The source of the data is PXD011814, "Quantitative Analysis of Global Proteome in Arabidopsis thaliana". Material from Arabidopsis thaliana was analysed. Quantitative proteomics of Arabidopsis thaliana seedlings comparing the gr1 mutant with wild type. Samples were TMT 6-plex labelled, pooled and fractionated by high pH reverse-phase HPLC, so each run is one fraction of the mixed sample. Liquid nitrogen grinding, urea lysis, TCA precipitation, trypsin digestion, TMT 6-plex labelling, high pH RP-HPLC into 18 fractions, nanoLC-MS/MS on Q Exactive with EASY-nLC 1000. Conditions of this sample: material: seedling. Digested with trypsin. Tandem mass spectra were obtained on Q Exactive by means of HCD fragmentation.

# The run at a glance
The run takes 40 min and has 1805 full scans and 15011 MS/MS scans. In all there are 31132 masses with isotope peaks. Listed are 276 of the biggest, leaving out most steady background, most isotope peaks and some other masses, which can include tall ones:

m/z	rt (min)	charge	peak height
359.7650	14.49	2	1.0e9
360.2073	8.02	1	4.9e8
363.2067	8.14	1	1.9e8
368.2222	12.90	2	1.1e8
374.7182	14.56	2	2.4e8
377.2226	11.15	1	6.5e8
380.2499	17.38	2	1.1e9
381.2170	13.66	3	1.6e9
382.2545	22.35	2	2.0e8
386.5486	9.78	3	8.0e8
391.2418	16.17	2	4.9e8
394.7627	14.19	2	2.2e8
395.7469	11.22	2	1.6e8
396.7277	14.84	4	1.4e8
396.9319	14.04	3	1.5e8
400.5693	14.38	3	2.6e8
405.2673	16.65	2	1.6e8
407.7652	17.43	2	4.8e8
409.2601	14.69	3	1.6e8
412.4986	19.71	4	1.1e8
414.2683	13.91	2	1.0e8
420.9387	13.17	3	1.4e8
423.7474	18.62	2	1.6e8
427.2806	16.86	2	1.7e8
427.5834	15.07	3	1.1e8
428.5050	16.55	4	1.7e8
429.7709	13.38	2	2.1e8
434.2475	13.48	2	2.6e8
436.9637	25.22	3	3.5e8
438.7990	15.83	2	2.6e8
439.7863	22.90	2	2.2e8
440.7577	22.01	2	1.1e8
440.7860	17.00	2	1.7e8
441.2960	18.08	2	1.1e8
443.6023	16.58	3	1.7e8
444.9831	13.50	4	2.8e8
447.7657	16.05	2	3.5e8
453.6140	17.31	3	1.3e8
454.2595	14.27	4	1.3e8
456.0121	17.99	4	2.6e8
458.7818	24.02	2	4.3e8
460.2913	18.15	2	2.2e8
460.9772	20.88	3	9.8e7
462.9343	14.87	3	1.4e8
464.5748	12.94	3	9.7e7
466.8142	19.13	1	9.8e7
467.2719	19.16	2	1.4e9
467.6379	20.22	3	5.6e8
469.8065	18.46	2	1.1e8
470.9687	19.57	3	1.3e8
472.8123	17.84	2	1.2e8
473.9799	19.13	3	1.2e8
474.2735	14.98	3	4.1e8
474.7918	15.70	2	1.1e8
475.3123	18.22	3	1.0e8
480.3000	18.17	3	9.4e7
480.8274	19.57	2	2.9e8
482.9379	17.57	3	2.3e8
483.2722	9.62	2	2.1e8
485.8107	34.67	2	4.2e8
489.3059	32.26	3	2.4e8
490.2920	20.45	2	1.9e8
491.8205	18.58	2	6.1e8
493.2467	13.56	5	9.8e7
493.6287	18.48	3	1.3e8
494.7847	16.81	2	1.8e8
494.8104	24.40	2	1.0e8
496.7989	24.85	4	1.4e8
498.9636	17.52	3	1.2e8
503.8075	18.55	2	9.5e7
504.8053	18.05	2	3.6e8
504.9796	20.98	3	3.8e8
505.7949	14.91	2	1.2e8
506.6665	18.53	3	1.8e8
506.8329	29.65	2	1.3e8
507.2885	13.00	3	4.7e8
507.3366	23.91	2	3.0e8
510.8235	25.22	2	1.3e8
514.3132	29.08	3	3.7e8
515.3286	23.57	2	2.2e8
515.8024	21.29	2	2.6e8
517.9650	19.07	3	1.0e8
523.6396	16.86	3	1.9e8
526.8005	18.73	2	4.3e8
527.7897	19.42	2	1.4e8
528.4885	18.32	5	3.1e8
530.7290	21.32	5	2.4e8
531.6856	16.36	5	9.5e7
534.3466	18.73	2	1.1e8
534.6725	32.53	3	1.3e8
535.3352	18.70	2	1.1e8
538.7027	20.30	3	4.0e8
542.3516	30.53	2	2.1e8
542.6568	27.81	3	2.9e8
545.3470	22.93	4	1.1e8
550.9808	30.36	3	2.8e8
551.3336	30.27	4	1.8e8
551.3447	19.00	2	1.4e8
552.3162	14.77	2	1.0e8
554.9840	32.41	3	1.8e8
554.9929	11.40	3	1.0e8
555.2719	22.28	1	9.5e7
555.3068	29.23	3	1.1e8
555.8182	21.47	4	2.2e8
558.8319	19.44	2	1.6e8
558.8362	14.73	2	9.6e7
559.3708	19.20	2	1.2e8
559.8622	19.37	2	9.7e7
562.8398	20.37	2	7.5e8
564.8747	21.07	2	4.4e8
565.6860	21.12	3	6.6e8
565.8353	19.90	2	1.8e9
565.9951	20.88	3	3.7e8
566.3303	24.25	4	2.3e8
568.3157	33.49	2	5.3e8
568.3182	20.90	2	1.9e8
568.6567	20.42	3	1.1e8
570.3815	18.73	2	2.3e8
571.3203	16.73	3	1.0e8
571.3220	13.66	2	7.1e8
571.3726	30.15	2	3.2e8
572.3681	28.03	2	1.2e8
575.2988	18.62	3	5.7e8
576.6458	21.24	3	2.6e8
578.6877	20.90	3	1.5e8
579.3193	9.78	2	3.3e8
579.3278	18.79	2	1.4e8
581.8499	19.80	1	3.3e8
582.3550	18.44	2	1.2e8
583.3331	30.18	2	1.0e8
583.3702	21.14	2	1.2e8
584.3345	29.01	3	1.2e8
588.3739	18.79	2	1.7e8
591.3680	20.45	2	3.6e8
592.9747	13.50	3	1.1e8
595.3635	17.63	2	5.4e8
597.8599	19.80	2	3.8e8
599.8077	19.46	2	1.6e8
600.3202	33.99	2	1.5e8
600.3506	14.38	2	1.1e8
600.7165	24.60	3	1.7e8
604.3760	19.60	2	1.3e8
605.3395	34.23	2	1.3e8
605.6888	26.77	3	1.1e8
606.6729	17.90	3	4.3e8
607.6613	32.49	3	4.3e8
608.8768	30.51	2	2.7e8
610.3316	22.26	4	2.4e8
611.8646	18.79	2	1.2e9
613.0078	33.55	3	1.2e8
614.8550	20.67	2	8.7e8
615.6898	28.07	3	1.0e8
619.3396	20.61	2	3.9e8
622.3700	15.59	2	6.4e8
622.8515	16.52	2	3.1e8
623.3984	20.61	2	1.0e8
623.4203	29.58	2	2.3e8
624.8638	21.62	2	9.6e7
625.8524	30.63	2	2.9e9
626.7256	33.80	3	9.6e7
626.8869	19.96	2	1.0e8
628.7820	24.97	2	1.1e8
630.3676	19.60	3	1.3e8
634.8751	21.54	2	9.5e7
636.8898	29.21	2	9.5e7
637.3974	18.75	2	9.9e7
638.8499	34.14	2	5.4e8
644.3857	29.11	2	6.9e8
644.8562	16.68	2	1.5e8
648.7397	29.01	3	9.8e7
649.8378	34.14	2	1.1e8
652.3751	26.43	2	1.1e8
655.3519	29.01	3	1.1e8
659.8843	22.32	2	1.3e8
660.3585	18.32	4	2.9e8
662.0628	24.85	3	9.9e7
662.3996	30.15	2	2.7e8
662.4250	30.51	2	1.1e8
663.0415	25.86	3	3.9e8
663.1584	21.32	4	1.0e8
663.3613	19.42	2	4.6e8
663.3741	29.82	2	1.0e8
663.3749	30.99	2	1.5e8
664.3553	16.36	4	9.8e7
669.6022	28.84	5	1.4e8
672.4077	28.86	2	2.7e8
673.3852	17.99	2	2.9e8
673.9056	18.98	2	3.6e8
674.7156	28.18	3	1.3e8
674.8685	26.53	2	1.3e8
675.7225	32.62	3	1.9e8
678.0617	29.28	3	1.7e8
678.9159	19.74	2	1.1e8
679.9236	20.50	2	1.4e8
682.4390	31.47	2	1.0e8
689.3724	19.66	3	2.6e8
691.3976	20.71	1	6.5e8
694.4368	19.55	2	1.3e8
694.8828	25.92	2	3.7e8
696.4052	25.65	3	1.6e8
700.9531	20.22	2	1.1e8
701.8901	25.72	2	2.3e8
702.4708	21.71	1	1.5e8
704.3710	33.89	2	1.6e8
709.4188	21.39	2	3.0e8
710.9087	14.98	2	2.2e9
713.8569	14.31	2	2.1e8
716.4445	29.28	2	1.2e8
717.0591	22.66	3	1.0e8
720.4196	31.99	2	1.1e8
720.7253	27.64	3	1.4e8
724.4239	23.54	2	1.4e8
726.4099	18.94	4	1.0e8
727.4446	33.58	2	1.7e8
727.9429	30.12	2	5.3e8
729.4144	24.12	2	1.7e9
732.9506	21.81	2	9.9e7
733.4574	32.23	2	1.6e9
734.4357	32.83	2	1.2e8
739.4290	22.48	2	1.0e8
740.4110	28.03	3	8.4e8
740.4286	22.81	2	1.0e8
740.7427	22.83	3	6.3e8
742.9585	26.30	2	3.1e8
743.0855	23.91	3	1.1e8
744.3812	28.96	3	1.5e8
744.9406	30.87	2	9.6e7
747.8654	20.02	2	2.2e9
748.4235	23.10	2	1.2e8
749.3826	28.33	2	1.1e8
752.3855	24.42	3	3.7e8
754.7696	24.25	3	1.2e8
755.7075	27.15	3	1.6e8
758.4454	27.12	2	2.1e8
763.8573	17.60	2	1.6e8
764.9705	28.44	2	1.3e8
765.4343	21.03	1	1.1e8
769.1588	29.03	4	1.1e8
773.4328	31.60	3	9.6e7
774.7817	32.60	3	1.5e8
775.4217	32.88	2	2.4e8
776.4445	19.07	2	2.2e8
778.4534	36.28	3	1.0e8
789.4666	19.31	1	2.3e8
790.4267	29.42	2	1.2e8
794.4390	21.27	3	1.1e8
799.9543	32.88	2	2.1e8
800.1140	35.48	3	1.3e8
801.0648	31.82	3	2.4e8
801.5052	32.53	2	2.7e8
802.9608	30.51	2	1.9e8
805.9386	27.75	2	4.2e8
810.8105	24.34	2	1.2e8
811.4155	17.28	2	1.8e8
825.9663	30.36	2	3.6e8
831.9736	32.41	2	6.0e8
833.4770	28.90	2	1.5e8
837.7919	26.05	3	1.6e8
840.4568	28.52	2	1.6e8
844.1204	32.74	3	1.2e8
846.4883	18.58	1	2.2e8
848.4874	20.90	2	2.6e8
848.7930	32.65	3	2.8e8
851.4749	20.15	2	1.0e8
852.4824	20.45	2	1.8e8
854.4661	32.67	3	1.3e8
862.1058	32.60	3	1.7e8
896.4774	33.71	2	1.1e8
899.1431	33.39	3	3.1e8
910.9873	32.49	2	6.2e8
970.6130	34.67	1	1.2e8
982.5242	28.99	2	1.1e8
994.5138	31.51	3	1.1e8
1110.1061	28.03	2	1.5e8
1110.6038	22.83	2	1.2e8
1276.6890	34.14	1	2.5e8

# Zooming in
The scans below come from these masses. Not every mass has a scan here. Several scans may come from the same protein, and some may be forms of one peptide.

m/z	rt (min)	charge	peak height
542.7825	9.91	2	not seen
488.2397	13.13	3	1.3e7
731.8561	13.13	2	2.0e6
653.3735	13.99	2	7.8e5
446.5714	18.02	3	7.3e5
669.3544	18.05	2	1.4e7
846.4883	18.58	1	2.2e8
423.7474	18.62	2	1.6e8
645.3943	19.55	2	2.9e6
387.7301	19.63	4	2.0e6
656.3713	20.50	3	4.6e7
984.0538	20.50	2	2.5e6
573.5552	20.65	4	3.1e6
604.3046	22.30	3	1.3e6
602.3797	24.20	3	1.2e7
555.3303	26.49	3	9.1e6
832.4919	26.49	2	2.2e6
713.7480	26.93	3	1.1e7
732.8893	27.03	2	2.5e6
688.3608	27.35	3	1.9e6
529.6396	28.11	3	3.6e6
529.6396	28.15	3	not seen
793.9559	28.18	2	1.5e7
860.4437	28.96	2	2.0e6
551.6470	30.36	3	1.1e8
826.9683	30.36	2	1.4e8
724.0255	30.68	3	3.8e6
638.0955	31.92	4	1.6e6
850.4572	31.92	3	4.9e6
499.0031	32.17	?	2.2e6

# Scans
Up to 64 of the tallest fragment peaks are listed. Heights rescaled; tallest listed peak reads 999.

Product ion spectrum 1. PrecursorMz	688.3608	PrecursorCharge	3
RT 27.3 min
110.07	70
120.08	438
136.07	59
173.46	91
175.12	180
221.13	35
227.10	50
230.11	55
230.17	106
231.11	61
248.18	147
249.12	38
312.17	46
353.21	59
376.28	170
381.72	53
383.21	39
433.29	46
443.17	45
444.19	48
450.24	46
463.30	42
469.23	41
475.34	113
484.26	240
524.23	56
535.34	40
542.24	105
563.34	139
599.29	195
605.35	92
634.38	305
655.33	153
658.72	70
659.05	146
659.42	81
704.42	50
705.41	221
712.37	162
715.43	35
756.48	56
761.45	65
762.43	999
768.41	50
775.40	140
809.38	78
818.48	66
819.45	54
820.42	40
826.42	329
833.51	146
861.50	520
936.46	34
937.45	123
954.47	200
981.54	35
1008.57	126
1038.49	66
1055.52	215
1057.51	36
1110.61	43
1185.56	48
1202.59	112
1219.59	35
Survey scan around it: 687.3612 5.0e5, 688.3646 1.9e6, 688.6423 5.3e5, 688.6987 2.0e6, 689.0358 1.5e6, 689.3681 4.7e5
Proposed sequence: (tmt)-YGLAAGVFTQNLDTAHR
Confidence: 0.90
Annotated peaks: b6 (762.43), b7 (861.50), immonium F (120.08), y7 (826.42), b4 (634.38), y4 (484.26), b5 (705.41), y9 (1055.52), y8 (954.47), y5 (599.29), y1 (175.12), y6 (712.37), a7 (833.51), b3 (563.34), b8 (1008.57), y8-NH3 (937.45), y10 (1202.59), whole tag (230.17), y7-NH3 (809.38), immonium H (110.07), y9-NH3 (1038.49), immonium Y (136.07), int(TQ) (230.11), y10-NH3 (1185.56), y2 (312.17), y8-NH3++ (469.23), a3 (535.34), y3 (383.21), y8-H2O (936.46)

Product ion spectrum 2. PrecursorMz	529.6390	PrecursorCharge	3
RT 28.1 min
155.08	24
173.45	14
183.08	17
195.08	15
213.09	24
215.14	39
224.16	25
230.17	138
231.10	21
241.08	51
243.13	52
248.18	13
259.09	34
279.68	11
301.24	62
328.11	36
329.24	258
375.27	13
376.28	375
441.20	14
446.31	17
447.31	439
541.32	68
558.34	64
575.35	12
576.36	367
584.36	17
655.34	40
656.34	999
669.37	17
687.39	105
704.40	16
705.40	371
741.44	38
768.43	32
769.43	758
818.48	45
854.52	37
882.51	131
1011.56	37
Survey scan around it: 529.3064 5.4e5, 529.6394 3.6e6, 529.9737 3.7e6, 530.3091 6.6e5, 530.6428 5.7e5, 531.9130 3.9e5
Proposed sequence: (tmt)-VPDDLLEEAK(tmt)
Confidence: 0.99
Annotated peaks: b4 (656.34), b5 (769.43), y2 (447.31), y1 (376.28), y4 (705.40), y3 (576.36), b1 (329.24), whole tag (230.17), b6 (882.51), y4-H2O (687.39), b3 (541.32), y3-H2O (558.34), a1 (301.24), int(LE) (243.13), int(EE-H2O) (241.08), y5 (818.48), int(LE-CO) (215.14), a5 (741.44), a6 (854.52), b7 (1011.56), int(PDD) (328.11), int(EE) (259.09), y2++ (224.16), int(PD) (213.09), int(EE-CO) (231.10), int(PDDL) (441.20), y3-H2O++ (279.68)

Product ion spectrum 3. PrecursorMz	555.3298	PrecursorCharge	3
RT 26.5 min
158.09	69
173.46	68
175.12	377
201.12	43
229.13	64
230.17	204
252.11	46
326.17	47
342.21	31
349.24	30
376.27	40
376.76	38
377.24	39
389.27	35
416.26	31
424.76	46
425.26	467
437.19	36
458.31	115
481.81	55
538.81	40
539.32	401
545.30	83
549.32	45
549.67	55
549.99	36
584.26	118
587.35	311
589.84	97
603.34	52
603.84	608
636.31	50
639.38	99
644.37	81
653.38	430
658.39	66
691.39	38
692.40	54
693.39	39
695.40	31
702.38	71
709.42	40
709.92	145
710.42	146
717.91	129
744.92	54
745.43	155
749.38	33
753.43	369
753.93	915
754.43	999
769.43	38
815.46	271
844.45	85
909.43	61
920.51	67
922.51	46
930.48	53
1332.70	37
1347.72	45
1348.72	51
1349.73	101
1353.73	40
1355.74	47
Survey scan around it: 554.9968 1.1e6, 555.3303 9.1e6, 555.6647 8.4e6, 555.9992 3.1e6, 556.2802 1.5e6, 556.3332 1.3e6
Proposed sequence: (tmt)-FK(tmt)DLDEVIAR
Confidence: 0.99
Annotated peaks: b6++ (603.84), b3++ (425.26), b7++ (653.38), b5++ (539.32), y1 (175.12), y5 (587.35), y7 (815.46), whole tag (230.17), b8++ isotope (710.42), b8++ (709.92), y4 (458.31), y9++ (644.37), y6 (702.38), y1-NH3 (158.09), y2-NH3 (229.13), b4++ (481.81), precursor-H2O+++ (549.32), b1 (377.24), b3-H2O++ (416.26), y3-NH3 (342.21), a1 (349.24)

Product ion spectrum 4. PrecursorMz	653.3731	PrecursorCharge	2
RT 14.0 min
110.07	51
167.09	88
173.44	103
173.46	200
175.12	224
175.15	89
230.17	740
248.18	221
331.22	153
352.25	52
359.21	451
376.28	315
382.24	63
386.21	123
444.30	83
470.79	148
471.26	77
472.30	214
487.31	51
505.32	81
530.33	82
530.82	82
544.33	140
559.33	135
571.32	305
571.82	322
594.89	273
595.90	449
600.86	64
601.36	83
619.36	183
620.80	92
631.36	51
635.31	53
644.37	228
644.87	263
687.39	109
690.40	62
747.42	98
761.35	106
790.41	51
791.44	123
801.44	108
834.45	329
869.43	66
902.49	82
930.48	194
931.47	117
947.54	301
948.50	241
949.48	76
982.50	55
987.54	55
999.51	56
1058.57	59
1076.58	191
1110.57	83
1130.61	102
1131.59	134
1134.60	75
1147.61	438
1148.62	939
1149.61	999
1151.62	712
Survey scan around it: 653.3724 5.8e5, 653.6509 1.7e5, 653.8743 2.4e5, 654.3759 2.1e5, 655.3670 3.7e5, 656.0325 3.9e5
Proposed sequence: (tmt)-EISQNEK(tmt)
Confidence: 0.99
Annotated peaks: whole tag (230.17), b1 (359.21), y5 (834.45), y1 (376.28), y6 (947.54), precursor-NH3++ (644.87), precursor-H2O++ (644.37), b2 (472.30), b6 (930.48), y3 (619.36), a1 (331.22), b3 (559.33), b4 (687.39), b5 (801.44), y4 (747.42), y3-H2O (601.36), a2 (444.30), y2 (505.32), y2-H2O (487.31)

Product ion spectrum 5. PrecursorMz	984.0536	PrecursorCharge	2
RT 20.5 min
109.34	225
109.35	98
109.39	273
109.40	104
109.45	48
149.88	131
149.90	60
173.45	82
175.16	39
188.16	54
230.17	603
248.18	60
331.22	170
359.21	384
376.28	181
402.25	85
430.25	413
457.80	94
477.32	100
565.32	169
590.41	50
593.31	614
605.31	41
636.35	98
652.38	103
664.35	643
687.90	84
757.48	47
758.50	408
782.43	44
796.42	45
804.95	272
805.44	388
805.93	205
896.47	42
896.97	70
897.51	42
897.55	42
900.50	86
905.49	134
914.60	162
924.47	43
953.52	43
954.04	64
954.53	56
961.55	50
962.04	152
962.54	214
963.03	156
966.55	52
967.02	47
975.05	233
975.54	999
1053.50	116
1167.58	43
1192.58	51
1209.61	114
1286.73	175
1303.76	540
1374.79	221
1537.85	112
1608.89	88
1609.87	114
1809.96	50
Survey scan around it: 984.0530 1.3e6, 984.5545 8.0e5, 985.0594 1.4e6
Proposed sequence: (tmt)-EAYAPYERPALTK(tmt)
Confidence: 0.99
Annotated peaks: precursor-NH3++ (975.54), b4 (664.35), b3 (593.31), whole tag (230.17), y9 (1303.76), b2 (430.25), y5 (758.50), b1 (359.21), y12++ (804.95), precursor-H2O++ (975.05), y10 (1374.79), y1 (376.28), y9-NH3 (1286.73), a1 (331.22), a3 (565.32), y6 (914.60), b7 (1053.50), b8 (1209.61), y11 (1537.85), y9++ (652.38), y2 (477.32), a4 (636.35), y6++ (457.80), y12 (1608.89), a2 (402.25), y10++ (687.90), b8-NH3 (1192.58), y3 (590.41), b12++ (796.42), b6 (924.47), a6 (896.47), b8++ (605.31)

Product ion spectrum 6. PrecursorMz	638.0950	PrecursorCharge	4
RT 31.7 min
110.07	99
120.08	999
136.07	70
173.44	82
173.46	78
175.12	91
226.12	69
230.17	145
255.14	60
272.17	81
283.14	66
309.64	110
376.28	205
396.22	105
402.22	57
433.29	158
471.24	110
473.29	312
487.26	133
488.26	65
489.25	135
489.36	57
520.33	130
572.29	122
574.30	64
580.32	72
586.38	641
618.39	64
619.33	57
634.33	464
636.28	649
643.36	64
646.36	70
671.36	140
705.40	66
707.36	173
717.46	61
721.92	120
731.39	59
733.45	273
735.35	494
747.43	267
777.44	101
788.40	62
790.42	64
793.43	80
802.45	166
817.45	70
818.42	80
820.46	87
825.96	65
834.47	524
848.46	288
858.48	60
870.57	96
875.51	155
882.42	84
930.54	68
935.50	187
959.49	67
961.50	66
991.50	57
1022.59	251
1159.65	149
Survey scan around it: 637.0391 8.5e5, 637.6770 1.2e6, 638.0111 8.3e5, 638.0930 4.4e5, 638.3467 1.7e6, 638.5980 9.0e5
Proposed sequence: (tmt)-GDSM(ox)VFPQGLLHFQLNSGK(tmt)
Confidence: 0.99
Annotated peaks: immonium F (120.08), b4 (636.28), y13++ (834.47), b5 (735.35), y7 (1022.59), y1 (376.28), a5 (707.36), y2 (433.29), y6 (875.51), y8 (1159.65), whole tag (230.17), b5-CH4SO (671.36), b3 (489.25), y3 (520.33), b4-CH4SO (572.29), y11++ (721.92), b3-H2O (471.24), int(PQGL) (396.22), y12-NH3++ (777.44), immonium H (110.07), b6 (882.42), b6-CH4SO (818.42), y8++ (580.32), int(PQ) (226.12), int(PQG) (283.14), y13-NH3++ (825.96), y6-NH3 (858.48), b2 (402.22)

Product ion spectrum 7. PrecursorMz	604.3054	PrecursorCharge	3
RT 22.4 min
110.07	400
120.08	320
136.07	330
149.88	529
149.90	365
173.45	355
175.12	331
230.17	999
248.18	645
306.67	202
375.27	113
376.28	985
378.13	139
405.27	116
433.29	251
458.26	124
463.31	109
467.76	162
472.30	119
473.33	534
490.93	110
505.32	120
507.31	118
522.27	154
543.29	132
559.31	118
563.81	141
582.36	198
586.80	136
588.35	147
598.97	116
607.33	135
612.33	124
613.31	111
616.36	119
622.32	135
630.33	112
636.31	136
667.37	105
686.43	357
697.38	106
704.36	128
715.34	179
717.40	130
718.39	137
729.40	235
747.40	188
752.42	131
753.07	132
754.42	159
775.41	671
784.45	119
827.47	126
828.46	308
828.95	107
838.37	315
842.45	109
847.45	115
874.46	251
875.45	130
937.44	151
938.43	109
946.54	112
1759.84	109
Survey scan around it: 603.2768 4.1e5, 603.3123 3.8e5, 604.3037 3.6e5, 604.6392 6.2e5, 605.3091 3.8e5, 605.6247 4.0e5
Proposed sequence: (tmt)-ELSSEVVDSNPYSR
Confidence: 0.99
Annotated peaks: whole tag (230.17), b5 (775.41), y1 (175.12), immonium Y (136.07), y7 (838.37), b6 (874.46), y4 (522.27), y8 (937.44), y5 (636.31), b2 (472.30)

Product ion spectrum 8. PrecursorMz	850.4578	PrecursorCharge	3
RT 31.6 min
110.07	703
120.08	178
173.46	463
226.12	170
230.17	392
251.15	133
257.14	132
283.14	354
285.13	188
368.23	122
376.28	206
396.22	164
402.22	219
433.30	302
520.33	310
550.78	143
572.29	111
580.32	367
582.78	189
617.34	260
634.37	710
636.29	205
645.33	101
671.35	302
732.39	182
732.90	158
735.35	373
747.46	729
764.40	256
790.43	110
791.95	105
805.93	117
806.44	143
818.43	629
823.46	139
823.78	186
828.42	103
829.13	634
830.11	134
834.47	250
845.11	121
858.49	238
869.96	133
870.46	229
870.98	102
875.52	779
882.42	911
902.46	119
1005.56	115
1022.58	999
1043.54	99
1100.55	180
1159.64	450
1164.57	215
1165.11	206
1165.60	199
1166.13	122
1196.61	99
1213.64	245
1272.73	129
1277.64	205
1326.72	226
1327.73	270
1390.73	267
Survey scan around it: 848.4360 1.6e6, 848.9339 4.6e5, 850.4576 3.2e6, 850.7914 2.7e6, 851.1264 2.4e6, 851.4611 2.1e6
Same neutral mass as scan 6, in a different charge state and at about the same time. Shared peaks include scan 6's y1, y2, y3, y6, y7, y8, y8++ and y13++.
Proposed sequence: (tmt)-GDSM(ox)VFPQGLLHFQLNSGK(tmt)
Confidence: 0.99
Annotated peaks: y7 (1022.58), b6 (882.42), y6 (875.52), y5 (747.46), y4 (634.37), immonium H (110.07), precursor-CH4SO+++ (829.13), b6-CH4SO (818.43), y8 (1159.64), whole tag (230.17), b5 (735.35), y8++ (580.32), int(PQG) (283.14), y3 (520.33), y2 (433.30), b5-CH4SO (671.35), b11-CH4SO isotope (1327.73), b11 (1390.73), y4-NH3 (617.34), b12++ (764.40), y13++ (834.47), b10-CH4SO (1213.64), y6-NH3 (858.49), b11-CH4SO (1326.72), b2 (402.22), b9 (1164.57), y1 (376.28), b10 (1277.64), b4 (636.29), int(HF) (285.13), immonium F (120.08), int(PQ) (226.12), int(PQGL) (396.22), int(LH) (251.15), int(HF-CO) (257.14), y9 (1272.73), y7-NH3 (1005.56), b8-CH4SO (1043.54)

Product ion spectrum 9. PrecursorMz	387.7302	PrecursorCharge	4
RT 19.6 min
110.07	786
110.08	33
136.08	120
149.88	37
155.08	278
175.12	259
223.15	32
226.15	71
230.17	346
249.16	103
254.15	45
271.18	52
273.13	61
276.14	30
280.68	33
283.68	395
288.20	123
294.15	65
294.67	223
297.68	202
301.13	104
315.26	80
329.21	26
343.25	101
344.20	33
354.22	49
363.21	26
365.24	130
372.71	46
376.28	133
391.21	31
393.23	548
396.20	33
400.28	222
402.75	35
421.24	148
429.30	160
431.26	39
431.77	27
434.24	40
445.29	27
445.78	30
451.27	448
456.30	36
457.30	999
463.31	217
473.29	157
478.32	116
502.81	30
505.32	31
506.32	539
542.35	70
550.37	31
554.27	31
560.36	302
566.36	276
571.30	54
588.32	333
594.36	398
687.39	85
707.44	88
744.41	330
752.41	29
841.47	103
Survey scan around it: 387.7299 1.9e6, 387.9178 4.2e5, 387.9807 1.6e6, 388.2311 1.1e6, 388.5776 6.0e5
Proposed sequence: (tmt)-IGGHLPGVHYIR
Confidence: 0.99
Annotated peaks: b3 (457.30), immonium H (110.07), y3 (451.27), b4 (594.36), whole tag (230.17), y4 (588.32), y6 (744.41), int(PG) (155.08), a4 (566.36), y1 (175.12), y4++ (294.67), b2 (400.28), b4++ (297.68), a3 (429.30), y7++ (421.24), y2 (288.20), immonium Y (136.08), int(HY) (301.13), y7 (841.47), b1 (343.25), b5 (707.44), y5 (687.39), a1 (315.26), int(GVH) (294.15), int(HY-CO) (273.13), y4-NH3 (571.30), y2-NH3 (271.18), b5++ (354.22), y6++ (372.71), int(PGV) (254.15), y3-NH3 (434.24), b7++ (431.26), b6++ (402.75), y5++ (344.20), int(PGVH) (391.21), int(PGVHY) (554.27)

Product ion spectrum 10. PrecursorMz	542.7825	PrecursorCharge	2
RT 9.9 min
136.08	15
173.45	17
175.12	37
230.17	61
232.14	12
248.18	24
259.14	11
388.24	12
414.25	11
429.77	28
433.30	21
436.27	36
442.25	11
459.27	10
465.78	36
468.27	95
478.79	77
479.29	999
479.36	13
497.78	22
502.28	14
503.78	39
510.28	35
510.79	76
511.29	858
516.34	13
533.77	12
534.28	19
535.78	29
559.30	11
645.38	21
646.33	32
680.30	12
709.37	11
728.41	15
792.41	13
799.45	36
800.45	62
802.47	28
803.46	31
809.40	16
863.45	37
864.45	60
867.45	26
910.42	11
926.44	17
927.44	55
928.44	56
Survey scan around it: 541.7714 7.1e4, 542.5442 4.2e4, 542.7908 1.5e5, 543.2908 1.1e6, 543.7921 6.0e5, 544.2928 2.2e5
Proposed sequence: (tmt)-GNTGSYTR
Confidence: 0.40
Could also be: (tmt)-SNAGSYTR (confidence 0.35); anything else (confidence 0.25)
The fragments do not clearly separate these candidates.
Annotated peaks (best match): whole tag (230.17), y1 (175.12), b5 (646.33), b6 (809.40), immonium Y (136.08), b3 (502.28), precursor-H2O++ (533.77), b4 (559.30), y2-NH3 (259.14)

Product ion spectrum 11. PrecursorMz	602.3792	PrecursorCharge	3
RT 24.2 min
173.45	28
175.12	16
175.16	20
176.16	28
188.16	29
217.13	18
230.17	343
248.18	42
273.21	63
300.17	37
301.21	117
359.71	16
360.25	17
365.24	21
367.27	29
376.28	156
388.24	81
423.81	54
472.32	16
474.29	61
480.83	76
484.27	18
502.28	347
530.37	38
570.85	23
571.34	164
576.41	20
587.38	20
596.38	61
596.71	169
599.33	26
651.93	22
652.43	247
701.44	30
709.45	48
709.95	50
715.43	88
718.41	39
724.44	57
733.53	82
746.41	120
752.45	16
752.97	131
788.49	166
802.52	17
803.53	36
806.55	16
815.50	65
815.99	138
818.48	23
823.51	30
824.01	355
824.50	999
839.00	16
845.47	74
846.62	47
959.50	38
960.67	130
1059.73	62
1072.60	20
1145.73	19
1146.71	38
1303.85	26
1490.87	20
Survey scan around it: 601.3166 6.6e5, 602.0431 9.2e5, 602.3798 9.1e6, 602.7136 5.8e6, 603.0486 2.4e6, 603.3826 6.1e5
Proposed sequence: (tmt)-ASNPFVNLK(tmt)K(tmt)
Confidence: 0.99
Annotated peaks: b3 (502.28), whole tag (230.17), y7++ (652.43), precursor-NH3+++ (596.71), a4 (571.34), y1 (376.28), y9++ (752.97), b5 (746.41), b1 (301.21), b9++ (715.43), y2 (733.53), b2 (388.24), y4++ (480.83), b6 (845.47), a1 (273.21), y5 (1059.73), precursor-H2O+++ (596.38), a3 (474.29), y3++ (423.81), y8++ isotope (709.95), y8++ (709.45), y3 (846.62), a5 (718.41), y5++ (530.37), y2++ (367.27), y7 (1303.85), b4 (599.33), b8 (1072.60), b3-H2O (484.27), a2 (360.25), y4-NH3++ (472.32)

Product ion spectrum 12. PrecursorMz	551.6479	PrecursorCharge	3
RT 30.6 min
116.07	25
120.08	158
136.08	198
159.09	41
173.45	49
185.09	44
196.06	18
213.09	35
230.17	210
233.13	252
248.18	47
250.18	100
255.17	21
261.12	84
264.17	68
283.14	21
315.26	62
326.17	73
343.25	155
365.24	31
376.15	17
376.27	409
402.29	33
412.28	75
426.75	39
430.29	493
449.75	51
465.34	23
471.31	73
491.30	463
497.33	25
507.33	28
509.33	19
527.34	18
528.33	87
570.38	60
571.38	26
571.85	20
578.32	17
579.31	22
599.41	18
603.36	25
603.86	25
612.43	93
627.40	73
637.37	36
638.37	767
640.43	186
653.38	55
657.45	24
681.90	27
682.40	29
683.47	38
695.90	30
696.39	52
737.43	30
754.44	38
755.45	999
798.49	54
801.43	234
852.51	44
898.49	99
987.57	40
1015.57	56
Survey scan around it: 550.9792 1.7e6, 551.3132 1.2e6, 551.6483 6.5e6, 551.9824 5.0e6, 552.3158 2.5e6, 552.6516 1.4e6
Proposed sequence: (tmt)-LSPIDPYFDK(tmt)
Confidence: 0.99
Annotated peaks: b5 (755.45), y3 (638.37), b2 (430.29), y2 (491.30), y1 (376.27), y4 (801.43), whole tag (230.17), immonium Y (136.08), b4 (640.43), immonium F (120.08), b1 (343.25), y5 (898.49), a4 (612.43), b2-H2O (412.28), int(PID) (326.17), a1 (315.26), b7 (1015.57), y5++ (449.75), b6 (852.51), int(SP) (185.09), a7 (987.57), int(DP) (213.09), a2 (402.29), b5-H2O (737.43), b3-H2O (509.33), b3 (527.34), int(DPY) (376.15)

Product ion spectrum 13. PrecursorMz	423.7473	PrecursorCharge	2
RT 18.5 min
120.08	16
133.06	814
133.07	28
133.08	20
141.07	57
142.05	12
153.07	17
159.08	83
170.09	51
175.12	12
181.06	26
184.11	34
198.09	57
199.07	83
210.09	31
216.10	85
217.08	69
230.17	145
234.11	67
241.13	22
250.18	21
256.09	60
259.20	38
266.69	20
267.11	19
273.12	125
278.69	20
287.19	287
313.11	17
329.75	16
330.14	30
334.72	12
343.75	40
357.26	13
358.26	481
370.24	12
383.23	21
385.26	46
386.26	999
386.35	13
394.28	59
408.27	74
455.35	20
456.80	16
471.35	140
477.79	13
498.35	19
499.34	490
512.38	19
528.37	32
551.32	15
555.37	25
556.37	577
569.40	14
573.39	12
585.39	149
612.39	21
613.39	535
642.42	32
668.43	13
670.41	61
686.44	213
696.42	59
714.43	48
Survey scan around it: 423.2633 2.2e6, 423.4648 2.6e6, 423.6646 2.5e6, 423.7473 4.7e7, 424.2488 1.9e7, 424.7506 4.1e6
Proposed sequence: (tmt)-GVLGGTN
Confidence: 0.98
Annotated peaks: b2 (386.26), y1 (133.06), b4 (556.37), b5 (613.39), b3 (499.34), a2 (358.26), b1 (287.19), a6 (686.44), a5 (585.39), whole tag (230.17), a3 (471.35), y3-H2O (273.12), y2-H2O (216.10), int(GT) (159.08), y2-NH3 (217.08), y2 (234.11), b6-H2O (696.42), int(GT-H2O) (141.07), b6 (714.43), a1 (259.20), a4 (528.37), y4-H2O (330.14)

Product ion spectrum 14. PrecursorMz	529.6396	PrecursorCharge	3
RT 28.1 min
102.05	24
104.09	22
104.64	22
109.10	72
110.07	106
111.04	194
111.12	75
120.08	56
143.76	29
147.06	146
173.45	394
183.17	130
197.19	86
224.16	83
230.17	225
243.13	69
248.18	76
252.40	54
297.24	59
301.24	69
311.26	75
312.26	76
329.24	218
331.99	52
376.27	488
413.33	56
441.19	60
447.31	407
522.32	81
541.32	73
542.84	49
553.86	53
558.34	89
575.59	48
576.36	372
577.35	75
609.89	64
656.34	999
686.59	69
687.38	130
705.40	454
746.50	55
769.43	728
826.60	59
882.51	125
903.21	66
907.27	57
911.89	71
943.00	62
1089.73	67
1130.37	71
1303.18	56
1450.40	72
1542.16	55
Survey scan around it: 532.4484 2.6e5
Same precursor as scan 2 and at about the same time. Recurring here: scan 2's b4, b5, b6, y1, y2, y2++, y3 and y4.
Proposed sequence: (tmt)-VPDDLLEEAK(tmt)
Confidence: 0.99
Annotated peaks: b4 (656.34), b5 (769.43), y1 (376.27), y4 (705.40), y2 (447.31), y3 (576.36), whole tag (230.17), b1 (329.24), y4-H2O (687.38), b6 (882.51), y3-H2O (558.34), y2++ (224.16), b3 (541.32), int(LE) (243.13), a1 (301.24), immonium E (102.05)

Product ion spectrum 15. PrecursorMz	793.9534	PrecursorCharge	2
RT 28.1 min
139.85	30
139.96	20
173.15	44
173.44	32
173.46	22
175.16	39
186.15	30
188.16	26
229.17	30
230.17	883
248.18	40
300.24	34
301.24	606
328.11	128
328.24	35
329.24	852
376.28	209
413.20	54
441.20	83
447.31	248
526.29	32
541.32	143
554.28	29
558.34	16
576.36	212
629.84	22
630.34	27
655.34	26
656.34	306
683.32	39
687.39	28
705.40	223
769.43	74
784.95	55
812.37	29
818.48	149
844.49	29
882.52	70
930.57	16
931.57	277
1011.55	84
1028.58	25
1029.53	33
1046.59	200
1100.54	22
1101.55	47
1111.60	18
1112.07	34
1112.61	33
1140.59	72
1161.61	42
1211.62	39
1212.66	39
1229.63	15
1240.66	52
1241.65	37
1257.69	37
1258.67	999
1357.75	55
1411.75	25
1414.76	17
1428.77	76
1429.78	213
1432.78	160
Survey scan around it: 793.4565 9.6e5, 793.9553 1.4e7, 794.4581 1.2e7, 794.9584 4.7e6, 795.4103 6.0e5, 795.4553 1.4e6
The same neutral mass as scan 2, in a different charge state and at about the same time. The peaks in common include that scan's b5, b6, b7, y1, y2, y3, y4 and y5.
Proposed sequence: (tmt)-VPDDLLEEAK(tmt)
Confidence: 0.99
Annotated peaks: y9 (1258.67), whole tag (230.17), b1 (329.24), a1 (301.24), b4 (656.34), y6 (931.57), y2 (447.31), y4 (705.40), y3 (576.36), y1 (376.28), y7 (1046.59), y5 (818.48), b3 (541.32), int(PDD) (328.11), b7 (1011.55), int(PDDL) (441.20), b5 (769.43), b8 (1140.59), b6 (882.52), precursor-H2O++ (784.95), y9-H2O (1240.66), y8 (1161.61), b9 (1211.62), int(PDDLLE) (683.32), y9-NH3 (1241.65), a8 (1112.61), int(PDDLL) (554.28), y4-H2O (687.39), y9++ isotope (630.34), y7-H2O (1028.58), y9++ (629.84), y3-H2O (558.34)

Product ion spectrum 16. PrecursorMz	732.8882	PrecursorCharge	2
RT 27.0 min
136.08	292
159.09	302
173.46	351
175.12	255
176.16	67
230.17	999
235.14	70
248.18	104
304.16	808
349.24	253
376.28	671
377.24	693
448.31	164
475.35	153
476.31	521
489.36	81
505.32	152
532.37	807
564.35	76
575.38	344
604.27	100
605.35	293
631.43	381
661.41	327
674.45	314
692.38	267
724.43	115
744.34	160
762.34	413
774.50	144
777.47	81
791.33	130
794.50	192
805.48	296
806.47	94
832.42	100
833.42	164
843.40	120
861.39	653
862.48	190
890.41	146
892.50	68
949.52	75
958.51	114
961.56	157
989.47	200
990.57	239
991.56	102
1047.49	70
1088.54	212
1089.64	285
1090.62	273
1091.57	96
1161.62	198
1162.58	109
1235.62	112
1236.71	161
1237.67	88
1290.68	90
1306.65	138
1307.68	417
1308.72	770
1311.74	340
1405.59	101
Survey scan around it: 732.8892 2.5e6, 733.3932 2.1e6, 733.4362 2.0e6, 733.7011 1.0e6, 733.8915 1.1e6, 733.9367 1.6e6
Proposed sequence: (tmt)-FVVVMSGPDER
Confidence: 0.99
Annotated peaks: whole tag (230.17), y2 (304.16), b1 (377.24), b2 (476.31), b3 (575.38), b4 (674.45), b5 (805.48), y1 (175.12), a1 (349.24), y10 (1088.54), y9 (989.47), b9 (1161.62), a2 (448.31), y8 (890.41), y7 (791.33), b10 (1290.68), b7 (949.52), b6 (892.50)
Likely also present: (tmt)-FVESLGVEK(tmt)/2 at m/z 733.44, with y1 (376.28), b3 (605.35), y4 (661.41), b4 (692.38), b7 (961.56), y8 (1089.64)

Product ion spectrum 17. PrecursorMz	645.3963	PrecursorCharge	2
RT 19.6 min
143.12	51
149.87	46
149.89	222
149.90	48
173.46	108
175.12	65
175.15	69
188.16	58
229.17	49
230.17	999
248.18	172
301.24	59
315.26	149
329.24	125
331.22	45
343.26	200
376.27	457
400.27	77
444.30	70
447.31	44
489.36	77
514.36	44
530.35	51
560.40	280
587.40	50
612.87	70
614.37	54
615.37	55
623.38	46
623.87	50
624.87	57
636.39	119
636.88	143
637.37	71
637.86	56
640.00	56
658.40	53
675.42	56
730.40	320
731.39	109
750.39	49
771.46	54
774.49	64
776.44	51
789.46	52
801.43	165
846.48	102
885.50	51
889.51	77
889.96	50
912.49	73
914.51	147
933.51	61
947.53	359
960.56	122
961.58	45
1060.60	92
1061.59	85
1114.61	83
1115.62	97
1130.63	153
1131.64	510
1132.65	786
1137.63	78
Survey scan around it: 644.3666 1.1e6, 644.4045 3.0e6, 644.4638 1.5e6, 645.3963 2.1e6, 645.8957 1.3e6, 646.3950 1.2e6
Proposed sequence: (tmt)-ITGNDAIK(tmt)
Confidence: 0.99
Annotated peaks: whole tag (230.17), y1 (376.27), y7 (947.53), b5 (730.40), y3 (560.40), b1 (343.26), b6 (801.43), a1 (315.26), b7 (914.51), precursor-NH3++ (636.88), precursor-H2O++ (636.39), y6 (846.48), y2 (489.36), b2 (444.30), y4 (675.42), b4 (615.37), y5-H2O (771.46), y4-NH3 (658.40), y5 (789.46)

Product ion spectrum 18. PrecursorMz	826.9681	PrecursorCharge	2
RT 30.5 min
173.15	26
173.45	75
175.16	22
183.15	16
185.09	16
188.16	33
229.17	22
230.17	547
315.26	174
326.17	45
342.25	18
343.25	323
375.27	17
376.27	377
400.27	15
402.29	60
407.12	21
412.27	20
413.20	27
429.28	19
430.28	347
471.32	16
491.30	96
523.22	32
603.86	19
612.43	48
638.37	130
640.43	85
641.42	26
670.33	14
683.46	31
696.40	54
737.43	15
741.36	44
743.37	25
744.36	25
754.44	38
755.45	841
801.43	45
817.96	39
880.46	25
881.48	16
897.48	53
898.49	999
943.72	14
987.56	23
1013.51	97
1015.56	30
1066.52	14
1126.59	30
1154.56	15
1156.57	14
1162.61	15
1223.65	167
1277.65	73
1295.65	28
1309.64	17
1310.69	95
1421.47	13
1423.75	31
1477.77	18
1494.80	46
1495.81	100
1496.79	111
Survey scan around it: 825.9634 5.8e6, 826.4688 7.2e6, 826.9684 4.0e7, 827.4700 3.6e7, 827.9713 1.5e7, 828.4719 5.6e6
The same neutral mass as scan 12, at another charge and at about the same time. The peaks in common include that scan's b4, b5, b7, y1, y2, y3, y4 and y5.
Proposed sequence: (tmt)-LSPIDPYFDK(tmt)
Confidence: 0.99
Annotated peaks: y5 (898.49), b5 (755.45), whole tag (230.17), y1 (376.27), b2 (430.28), b1 (343.25), a1 (315.26), y8 (1223.65), y3 (638.37), y6 (1013.51), y2 (491.30), y9 (1310.69), b4 (640.43), b9 (1277.65), a2 (402.29), a4 (612.43), int(PID) (326.17), y4 (801.43), precursor-H2O++ (817.96), int(DPYF) (523.22), b7 (1015.56), y7 (1126.59), int(SPID) (413.20), y5-H2O (880.46), a7 (987.56), b2-H2O (412.27), int(SP) (185.09), b5-H2O (737.43)

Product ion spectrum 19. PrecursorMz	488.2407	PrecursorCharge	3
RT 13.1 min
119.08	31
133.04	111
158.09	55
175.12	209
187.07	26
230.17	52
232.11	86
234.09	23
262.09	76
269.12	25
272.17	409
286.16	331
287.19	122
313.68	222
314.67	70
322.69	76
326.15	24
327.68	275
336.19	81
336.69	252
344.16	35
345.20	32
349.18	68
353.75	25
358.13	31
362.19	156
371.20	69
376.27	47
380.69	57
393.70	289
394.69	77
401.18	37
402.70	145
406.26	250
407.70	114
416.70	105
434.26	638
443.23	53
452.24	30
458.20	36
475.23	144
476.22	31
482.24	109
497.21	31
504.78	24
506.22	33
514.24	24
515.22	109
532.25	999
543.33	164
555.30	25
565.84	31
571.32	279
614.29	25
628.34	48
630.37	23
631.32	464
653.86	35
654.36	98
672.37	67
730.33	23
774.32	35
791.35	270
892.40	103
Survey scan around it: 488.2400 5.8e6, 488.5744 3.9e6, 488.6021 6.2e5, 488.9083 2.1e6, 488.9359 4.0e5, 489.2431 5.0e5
Proposed sequence: (tmt)-GFHTC(cam)VGGGGER
Confidence: 0.99
Annotated peaks: y6 (532.25), b2 (434.26), y7 (631.32), b3++ (286.16), b3 (571.32), b4-H2O++ (327.68), y8 (791.35), b4++ (336.69), a2 (406.26), y1 (175.12), a3 (543.33), y5 (475.23), b1 (287.19), b5-H2O++ (407.70), immonium C(cam) (133.04), precursor-H2O+++ (482.24), b5++ (416.70), y9 (892.40), b4-H2O (654.36), int(TC(cam)) (262.09), b4 (672.37), y1-NH3 (158.09), whole tag (230.17), y4-NH3 (401.18), y5-NH3 (458.20), y3-NH3 (344.16), y8-NH3 (774.32), y10-H2O++ (506.22), int(GE) (187.07), y7-NH3 (614.29), y6-H2O (514.24), int(TC(cam)-CO) (234.09)

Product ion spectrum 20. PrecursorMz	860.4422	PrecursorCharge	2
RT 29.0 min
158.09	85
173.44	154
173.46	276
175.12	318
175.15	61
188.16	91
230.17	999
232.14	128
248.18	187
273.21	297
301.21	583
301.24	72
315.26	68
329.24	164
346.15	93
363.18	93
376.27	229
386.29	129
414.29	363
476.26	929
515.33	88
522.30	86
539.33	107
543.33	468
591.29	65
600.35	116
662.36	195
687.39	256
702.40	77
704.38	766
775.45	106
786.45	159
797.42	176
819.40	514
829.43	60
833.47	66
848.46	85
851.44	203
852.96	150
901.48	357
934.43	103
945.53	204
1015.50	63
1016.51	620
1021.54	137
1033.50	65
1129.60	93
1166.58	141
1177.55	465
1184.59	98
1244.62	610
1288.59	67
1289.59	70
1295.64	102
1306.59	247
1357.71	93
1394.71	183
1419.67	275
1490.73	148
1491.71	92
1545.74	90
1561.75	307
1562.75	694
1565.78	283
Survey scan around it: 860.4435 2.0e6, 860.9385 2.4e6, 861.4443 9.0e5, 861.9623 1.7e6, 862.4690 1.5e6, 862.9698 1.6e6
Proposed sequence: (tmt)-AIEGSVDDLDLMGR
Confidence: 0.99
Annotated peaks: whole tag (230.17), y4 (476.26), y6 (704.38), b8 (1016.51), b10 (1244.62), b1 (301.21), y7 (819.40), b3 (543.33), y11 (1177.55), b2 (414.29), b7 (901.48), y1 (175.12), a1 (273.21), y13 (1419.67), b5 (687.39), y12 (1306.59), precursor-H2O++ (851.44), b6 (786.45), a2 (386.29), y2 (232.14), b4 (600.35), y8 (934.43), y3-NH3 (346.15), b9 (1129.60), y3 (363.18), b11 (1357.71), a3 (515.33), y1-NH3 (158.09), y12-H2O isotope (1289.59), y12-H2O (1288.59), y9 (1033.50), y5 (591.29), y9-H2O (1015.50)

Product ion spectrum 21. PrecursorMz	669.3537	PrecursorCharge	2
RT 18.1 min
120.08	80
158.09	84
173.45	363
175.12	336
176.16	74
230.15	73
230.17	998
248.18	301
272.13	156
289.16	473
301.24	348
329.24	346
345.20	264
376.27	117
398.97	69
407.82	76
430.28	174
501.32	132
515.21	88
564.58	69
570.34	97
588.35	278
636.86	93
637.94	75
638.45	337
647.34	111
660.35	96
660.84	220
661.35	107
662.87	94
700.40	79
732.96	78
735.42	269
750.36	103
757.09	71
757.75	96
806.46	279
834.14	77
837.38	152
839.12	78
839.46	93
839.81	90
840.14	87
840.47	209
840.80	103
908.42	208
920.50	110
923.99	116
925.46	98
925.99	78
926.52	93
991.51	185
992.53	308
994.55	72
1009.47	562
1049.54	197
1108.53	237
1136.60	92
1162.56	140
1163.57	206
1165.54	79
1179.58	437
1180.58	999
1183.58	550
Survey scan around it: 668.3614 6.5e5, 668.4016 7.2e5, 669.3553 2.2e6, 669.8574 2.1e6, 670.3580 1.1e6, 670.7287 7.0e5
Proposed sequence: (tmt)-VTASFANENR
Confidence: 0.99
Annotated peaks: whole tag (230.17), y9 (1009.47), y2 (289.16), a1 (301.24), b1 (329.24), y1 (175.12), b6 (806.46), b4 (588.35), b5 (735.42), precursor-NH3++ (660.84), y8 (908.42), b9 (1163.57), b8 (1049.54), b2 (430.28), y2-NH3 (272.13), y7 (837.38), b3 (501.32), b7 (920.50), y6 (750.36), b4-H2O (570.34), precursor-H2O++ (660.35), y4-NH3 (515.21), y1-NH3 (158.09), immonium F (120.08)

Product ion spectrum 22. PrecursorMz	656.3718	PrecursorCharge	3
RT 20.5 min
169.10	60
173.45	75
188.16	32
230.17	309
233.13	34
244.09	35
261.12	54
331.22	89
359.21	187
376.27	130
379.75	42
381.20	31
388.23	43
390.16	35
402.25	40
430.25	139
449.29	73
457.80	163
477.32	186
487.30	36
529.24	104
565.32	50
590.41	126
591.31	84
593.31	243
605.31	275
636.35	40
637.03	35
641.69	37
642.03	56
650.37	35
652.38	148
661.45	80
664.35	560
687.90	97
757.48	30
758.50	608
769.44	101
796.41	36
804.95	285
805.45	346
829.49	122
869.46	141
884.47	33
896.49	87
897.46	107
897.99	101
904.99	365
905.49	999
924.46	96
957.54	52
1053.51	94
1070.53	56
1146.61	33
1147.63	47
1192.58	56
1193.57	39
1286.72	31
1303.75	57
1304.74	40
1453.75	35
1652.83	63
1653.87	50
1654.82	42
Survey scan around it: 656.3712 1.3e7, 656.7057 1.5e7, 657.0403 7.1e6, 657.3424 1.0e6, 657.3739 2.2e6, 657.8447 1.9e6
Same neutral mass as scan 5, in a different charge state and at about the same time. Shared peaks include that scan's y2, y3, y5, y6++, y9, y9++, y10++ and y12++.
Proposed sequence: (tmt)-EAYAPYERPALTK(tmt)
Confidence: 0.99
Annotated peaks: y5 (758.50), b4 (664.35), y12++ isotope (805.45), whole tag (230.17), y12++ (804.95), b8++ (605.31), b3 (593.31), b1 (359.21), y2 (477.32), y6++ (457.80), y9++ (652.38), b2 (430.25), y1 (376.27), y3 (590.41), y11++ (769.44), y10++ (687.90), b6 (924.46), b7 (1053.51), a1 (331.22), y6-NH3++ (449.29), int(AP) (169.10), y9 (1303.75), b8-NH3 (1192.58), int(PY) (261.12), a3 (565.32), y5++ (379.75), a2 (402.25), a4 (636.35), b12++ (796.41), precursor-H2O+++ (650.37), int(PYE) (390.16), int(PY-CO) (233.13), y9-NH3 (1286.72)

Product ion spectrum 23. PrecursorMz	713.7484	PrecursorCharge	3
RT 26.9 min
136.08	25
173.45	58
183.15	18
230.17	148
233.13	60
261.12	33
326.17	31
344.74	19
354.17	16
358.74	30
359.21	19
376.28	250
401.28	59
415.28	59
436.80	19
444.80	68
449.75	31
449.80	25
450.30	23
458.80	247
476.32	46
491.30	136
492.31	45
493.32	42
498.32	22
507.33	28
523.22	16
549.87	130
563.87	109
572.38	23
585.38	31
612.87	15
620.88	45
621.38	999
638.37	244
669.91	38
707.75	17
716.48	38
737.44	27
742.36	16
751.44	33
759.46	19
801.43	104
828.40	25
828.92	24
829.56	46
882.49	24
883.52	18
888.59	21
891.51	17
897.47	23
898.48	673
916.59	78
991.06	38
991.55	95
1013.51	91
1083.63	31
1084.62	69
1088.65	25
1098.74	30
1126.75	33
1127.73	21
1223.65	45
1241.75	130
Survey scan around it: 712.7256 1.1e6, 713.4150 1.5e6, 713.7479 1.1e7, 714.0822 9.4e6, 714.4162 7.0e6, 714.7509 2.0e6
Against scan 12, this peptide measures about 486.30 Da heavier. The peaks in common include that scan's y1, y2, y3, y4, y5 and y5++. Shifted by that mass: that scan's b1 to 829.56 (b3 here), b2 to 916.59 (b4 here), b5 to 1241.75 (b7 here).
Proposed sequence: (tmt)-EK(tmt)LSPIDPYFDK(tmt)
Confidence: 0.99
Annotated peaks: b7++ (621.38), y5 (898.48), y1 (376.28), b4++ (458.80), y3 (638.37), whole tag (230.17), y2 (491.30), b7 (1241.75), b6++ (563.87), y4 (801.43), y6 (1013.51), b4 (916.59), int(PY-CO) (233.13), b3++ (415.28), b3 (829.56), y8 (1223.65), b8++ (669.91), b2 (716.48), int(PY) (261.12), b9++ (751.44), int(PID) (326.17), y5++ (449.75), b2++ (358.74), b5++ (507.33), immonium Y (136.08), b4-H2O++ (449.80), b11++ (882.49), b5-H2O++ (498.32), a4 (888.59), b1 (359.21), precursor-H2O+++ (707.75), int(DPYF) (523.22), b7-NH3++ (612.87)

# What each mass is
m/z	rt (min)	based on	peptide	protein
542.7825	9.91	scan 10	(tmt)-GNTGSYTR (only a guess)	-
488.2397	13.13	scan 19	(tmt)-GFHTC(cam)VGGGGER	MDAR5
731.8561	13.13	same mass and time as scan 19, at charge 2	(tmt)-GFHTC(cam)VGGGGER	MDAR5
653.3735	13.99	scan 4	(tmt)-EISQNEK(tmt)	hypothetical protein (A0A7G2F6T4)
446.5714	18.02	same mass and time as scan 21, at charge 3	(tmt)-VTASFANENR	MDAR5
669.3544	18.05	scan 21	(tmt)-VTASFANENR	MDAR5
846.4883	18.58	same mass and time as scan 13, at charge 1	(tmt)-GVLGGTN	GER3
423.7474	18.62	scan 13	(tmt)-GVLGGTN	GER3
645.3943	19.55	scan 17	(tmt)-ITGNDAIK(tmt)	EHD1
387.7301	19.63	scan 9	(tmt)-IGGHLPGVHYIR	MDAR5
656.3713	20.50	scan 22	(tmt)-EAYAPYERPALTK(tmt)	MDAR5
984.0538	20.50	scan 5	(tmt)-EAYAPYERPALTK(tmt)	MDAR5
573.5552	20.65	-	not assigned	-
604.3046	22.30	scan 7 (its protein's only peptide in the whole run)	(tmt)-ELSSEVVDSNPYSR	At1g05350 (rests on one peptide)
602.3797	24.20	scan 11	(tmt)-ASNPFVNLK(tmt)K(tmt)	RGP1 (or a close relative)
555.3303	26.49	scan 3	(tmt)-FK(tmt)DLDEVIAR	ALDH2B7
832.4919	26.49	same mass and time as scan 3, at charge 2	(tmt)-FK(tmt)DLDEVIAR	ALDH2B7
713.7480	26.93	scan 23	(tmt)-EK(tmt)LSPIDPYFDK(tmt)	RGP1
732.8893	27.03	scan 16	(tmt)-FVVVMSGPDER	EHD1
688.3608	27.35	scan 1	(tmt)-YGLAAGVFTQNLDTAHR	ALDH2B7
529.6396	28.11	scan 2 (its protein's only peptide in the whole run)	(tmt)-VPDDLLEEAK(tmt)	PAG1 (rests on one peptide)
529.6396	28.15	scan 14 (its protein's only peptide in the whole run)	(tmt)-VPDDLLEEAK(tmt)	PAG1 (rests on one peptide)
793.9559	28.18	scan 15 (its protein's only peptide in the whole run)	(tmt)-VPDDLLEEAK(tmt)	PAG1 (rests on one peptide)
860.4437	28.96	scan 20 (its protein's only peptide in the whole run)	(tmt)-AIEGSVDDLDLMGR	ABCF5 (rests on one peptide)
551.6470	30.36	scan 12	(tmt)-LSPIDPYFDK(tmt)	RGP1
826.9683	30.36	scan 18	(tmt)-LSPIDPYFDK(tmt)	RGP1
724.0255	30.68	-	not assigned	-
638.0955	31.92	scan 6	(tmt)-GDSM(ox)VFPQGLLHFQLNSGK(tmt)	GER3
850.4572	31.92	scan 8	(tmt)-GDSM(ox)VFPQGLLHFQLNSGK(tmt)	GER3
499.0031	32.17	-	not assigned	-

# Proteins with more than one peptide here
- Scans 1 and 3: 2 peptides of Aldehyde dehydrogenase family 2 member B7, mitochondrial (ALDH2B7, Q8S528). These scans cover residues 443-452 and 458-474 of its 534 residues.
- Scans 5, 9, 19, 21 and 22: 4 peptides of Monodehydroascorbate reductase, chloroplastic/mitochondrial (MDAR5, P92947). These scans cover residues 52-61, 95-107, 122-133 and 190-201 of its 493 residues.
- Scans 6, 8 and 13: 2 peptides of Germin-like protein subfamily 3 member 3 (GER3, P94072). These scans cover residues 138-156 and 205-211 of its 211 residues.
- Scans 11, 12, 18 and 23: 3 peptides of UDP-arabinopyranose mutase 1 (RGP1, Q9SRT9). These scans cover residues 276-285 and 325-336 of its 357 residues. 1 of the peptides could also come from a close relative.
- Scans 16 and 17: 2 peptides of EH domain-containing protein 1 (EHD1, Q94CF0). These scans cover residues 34-41 and 236-246 of its 545 residues.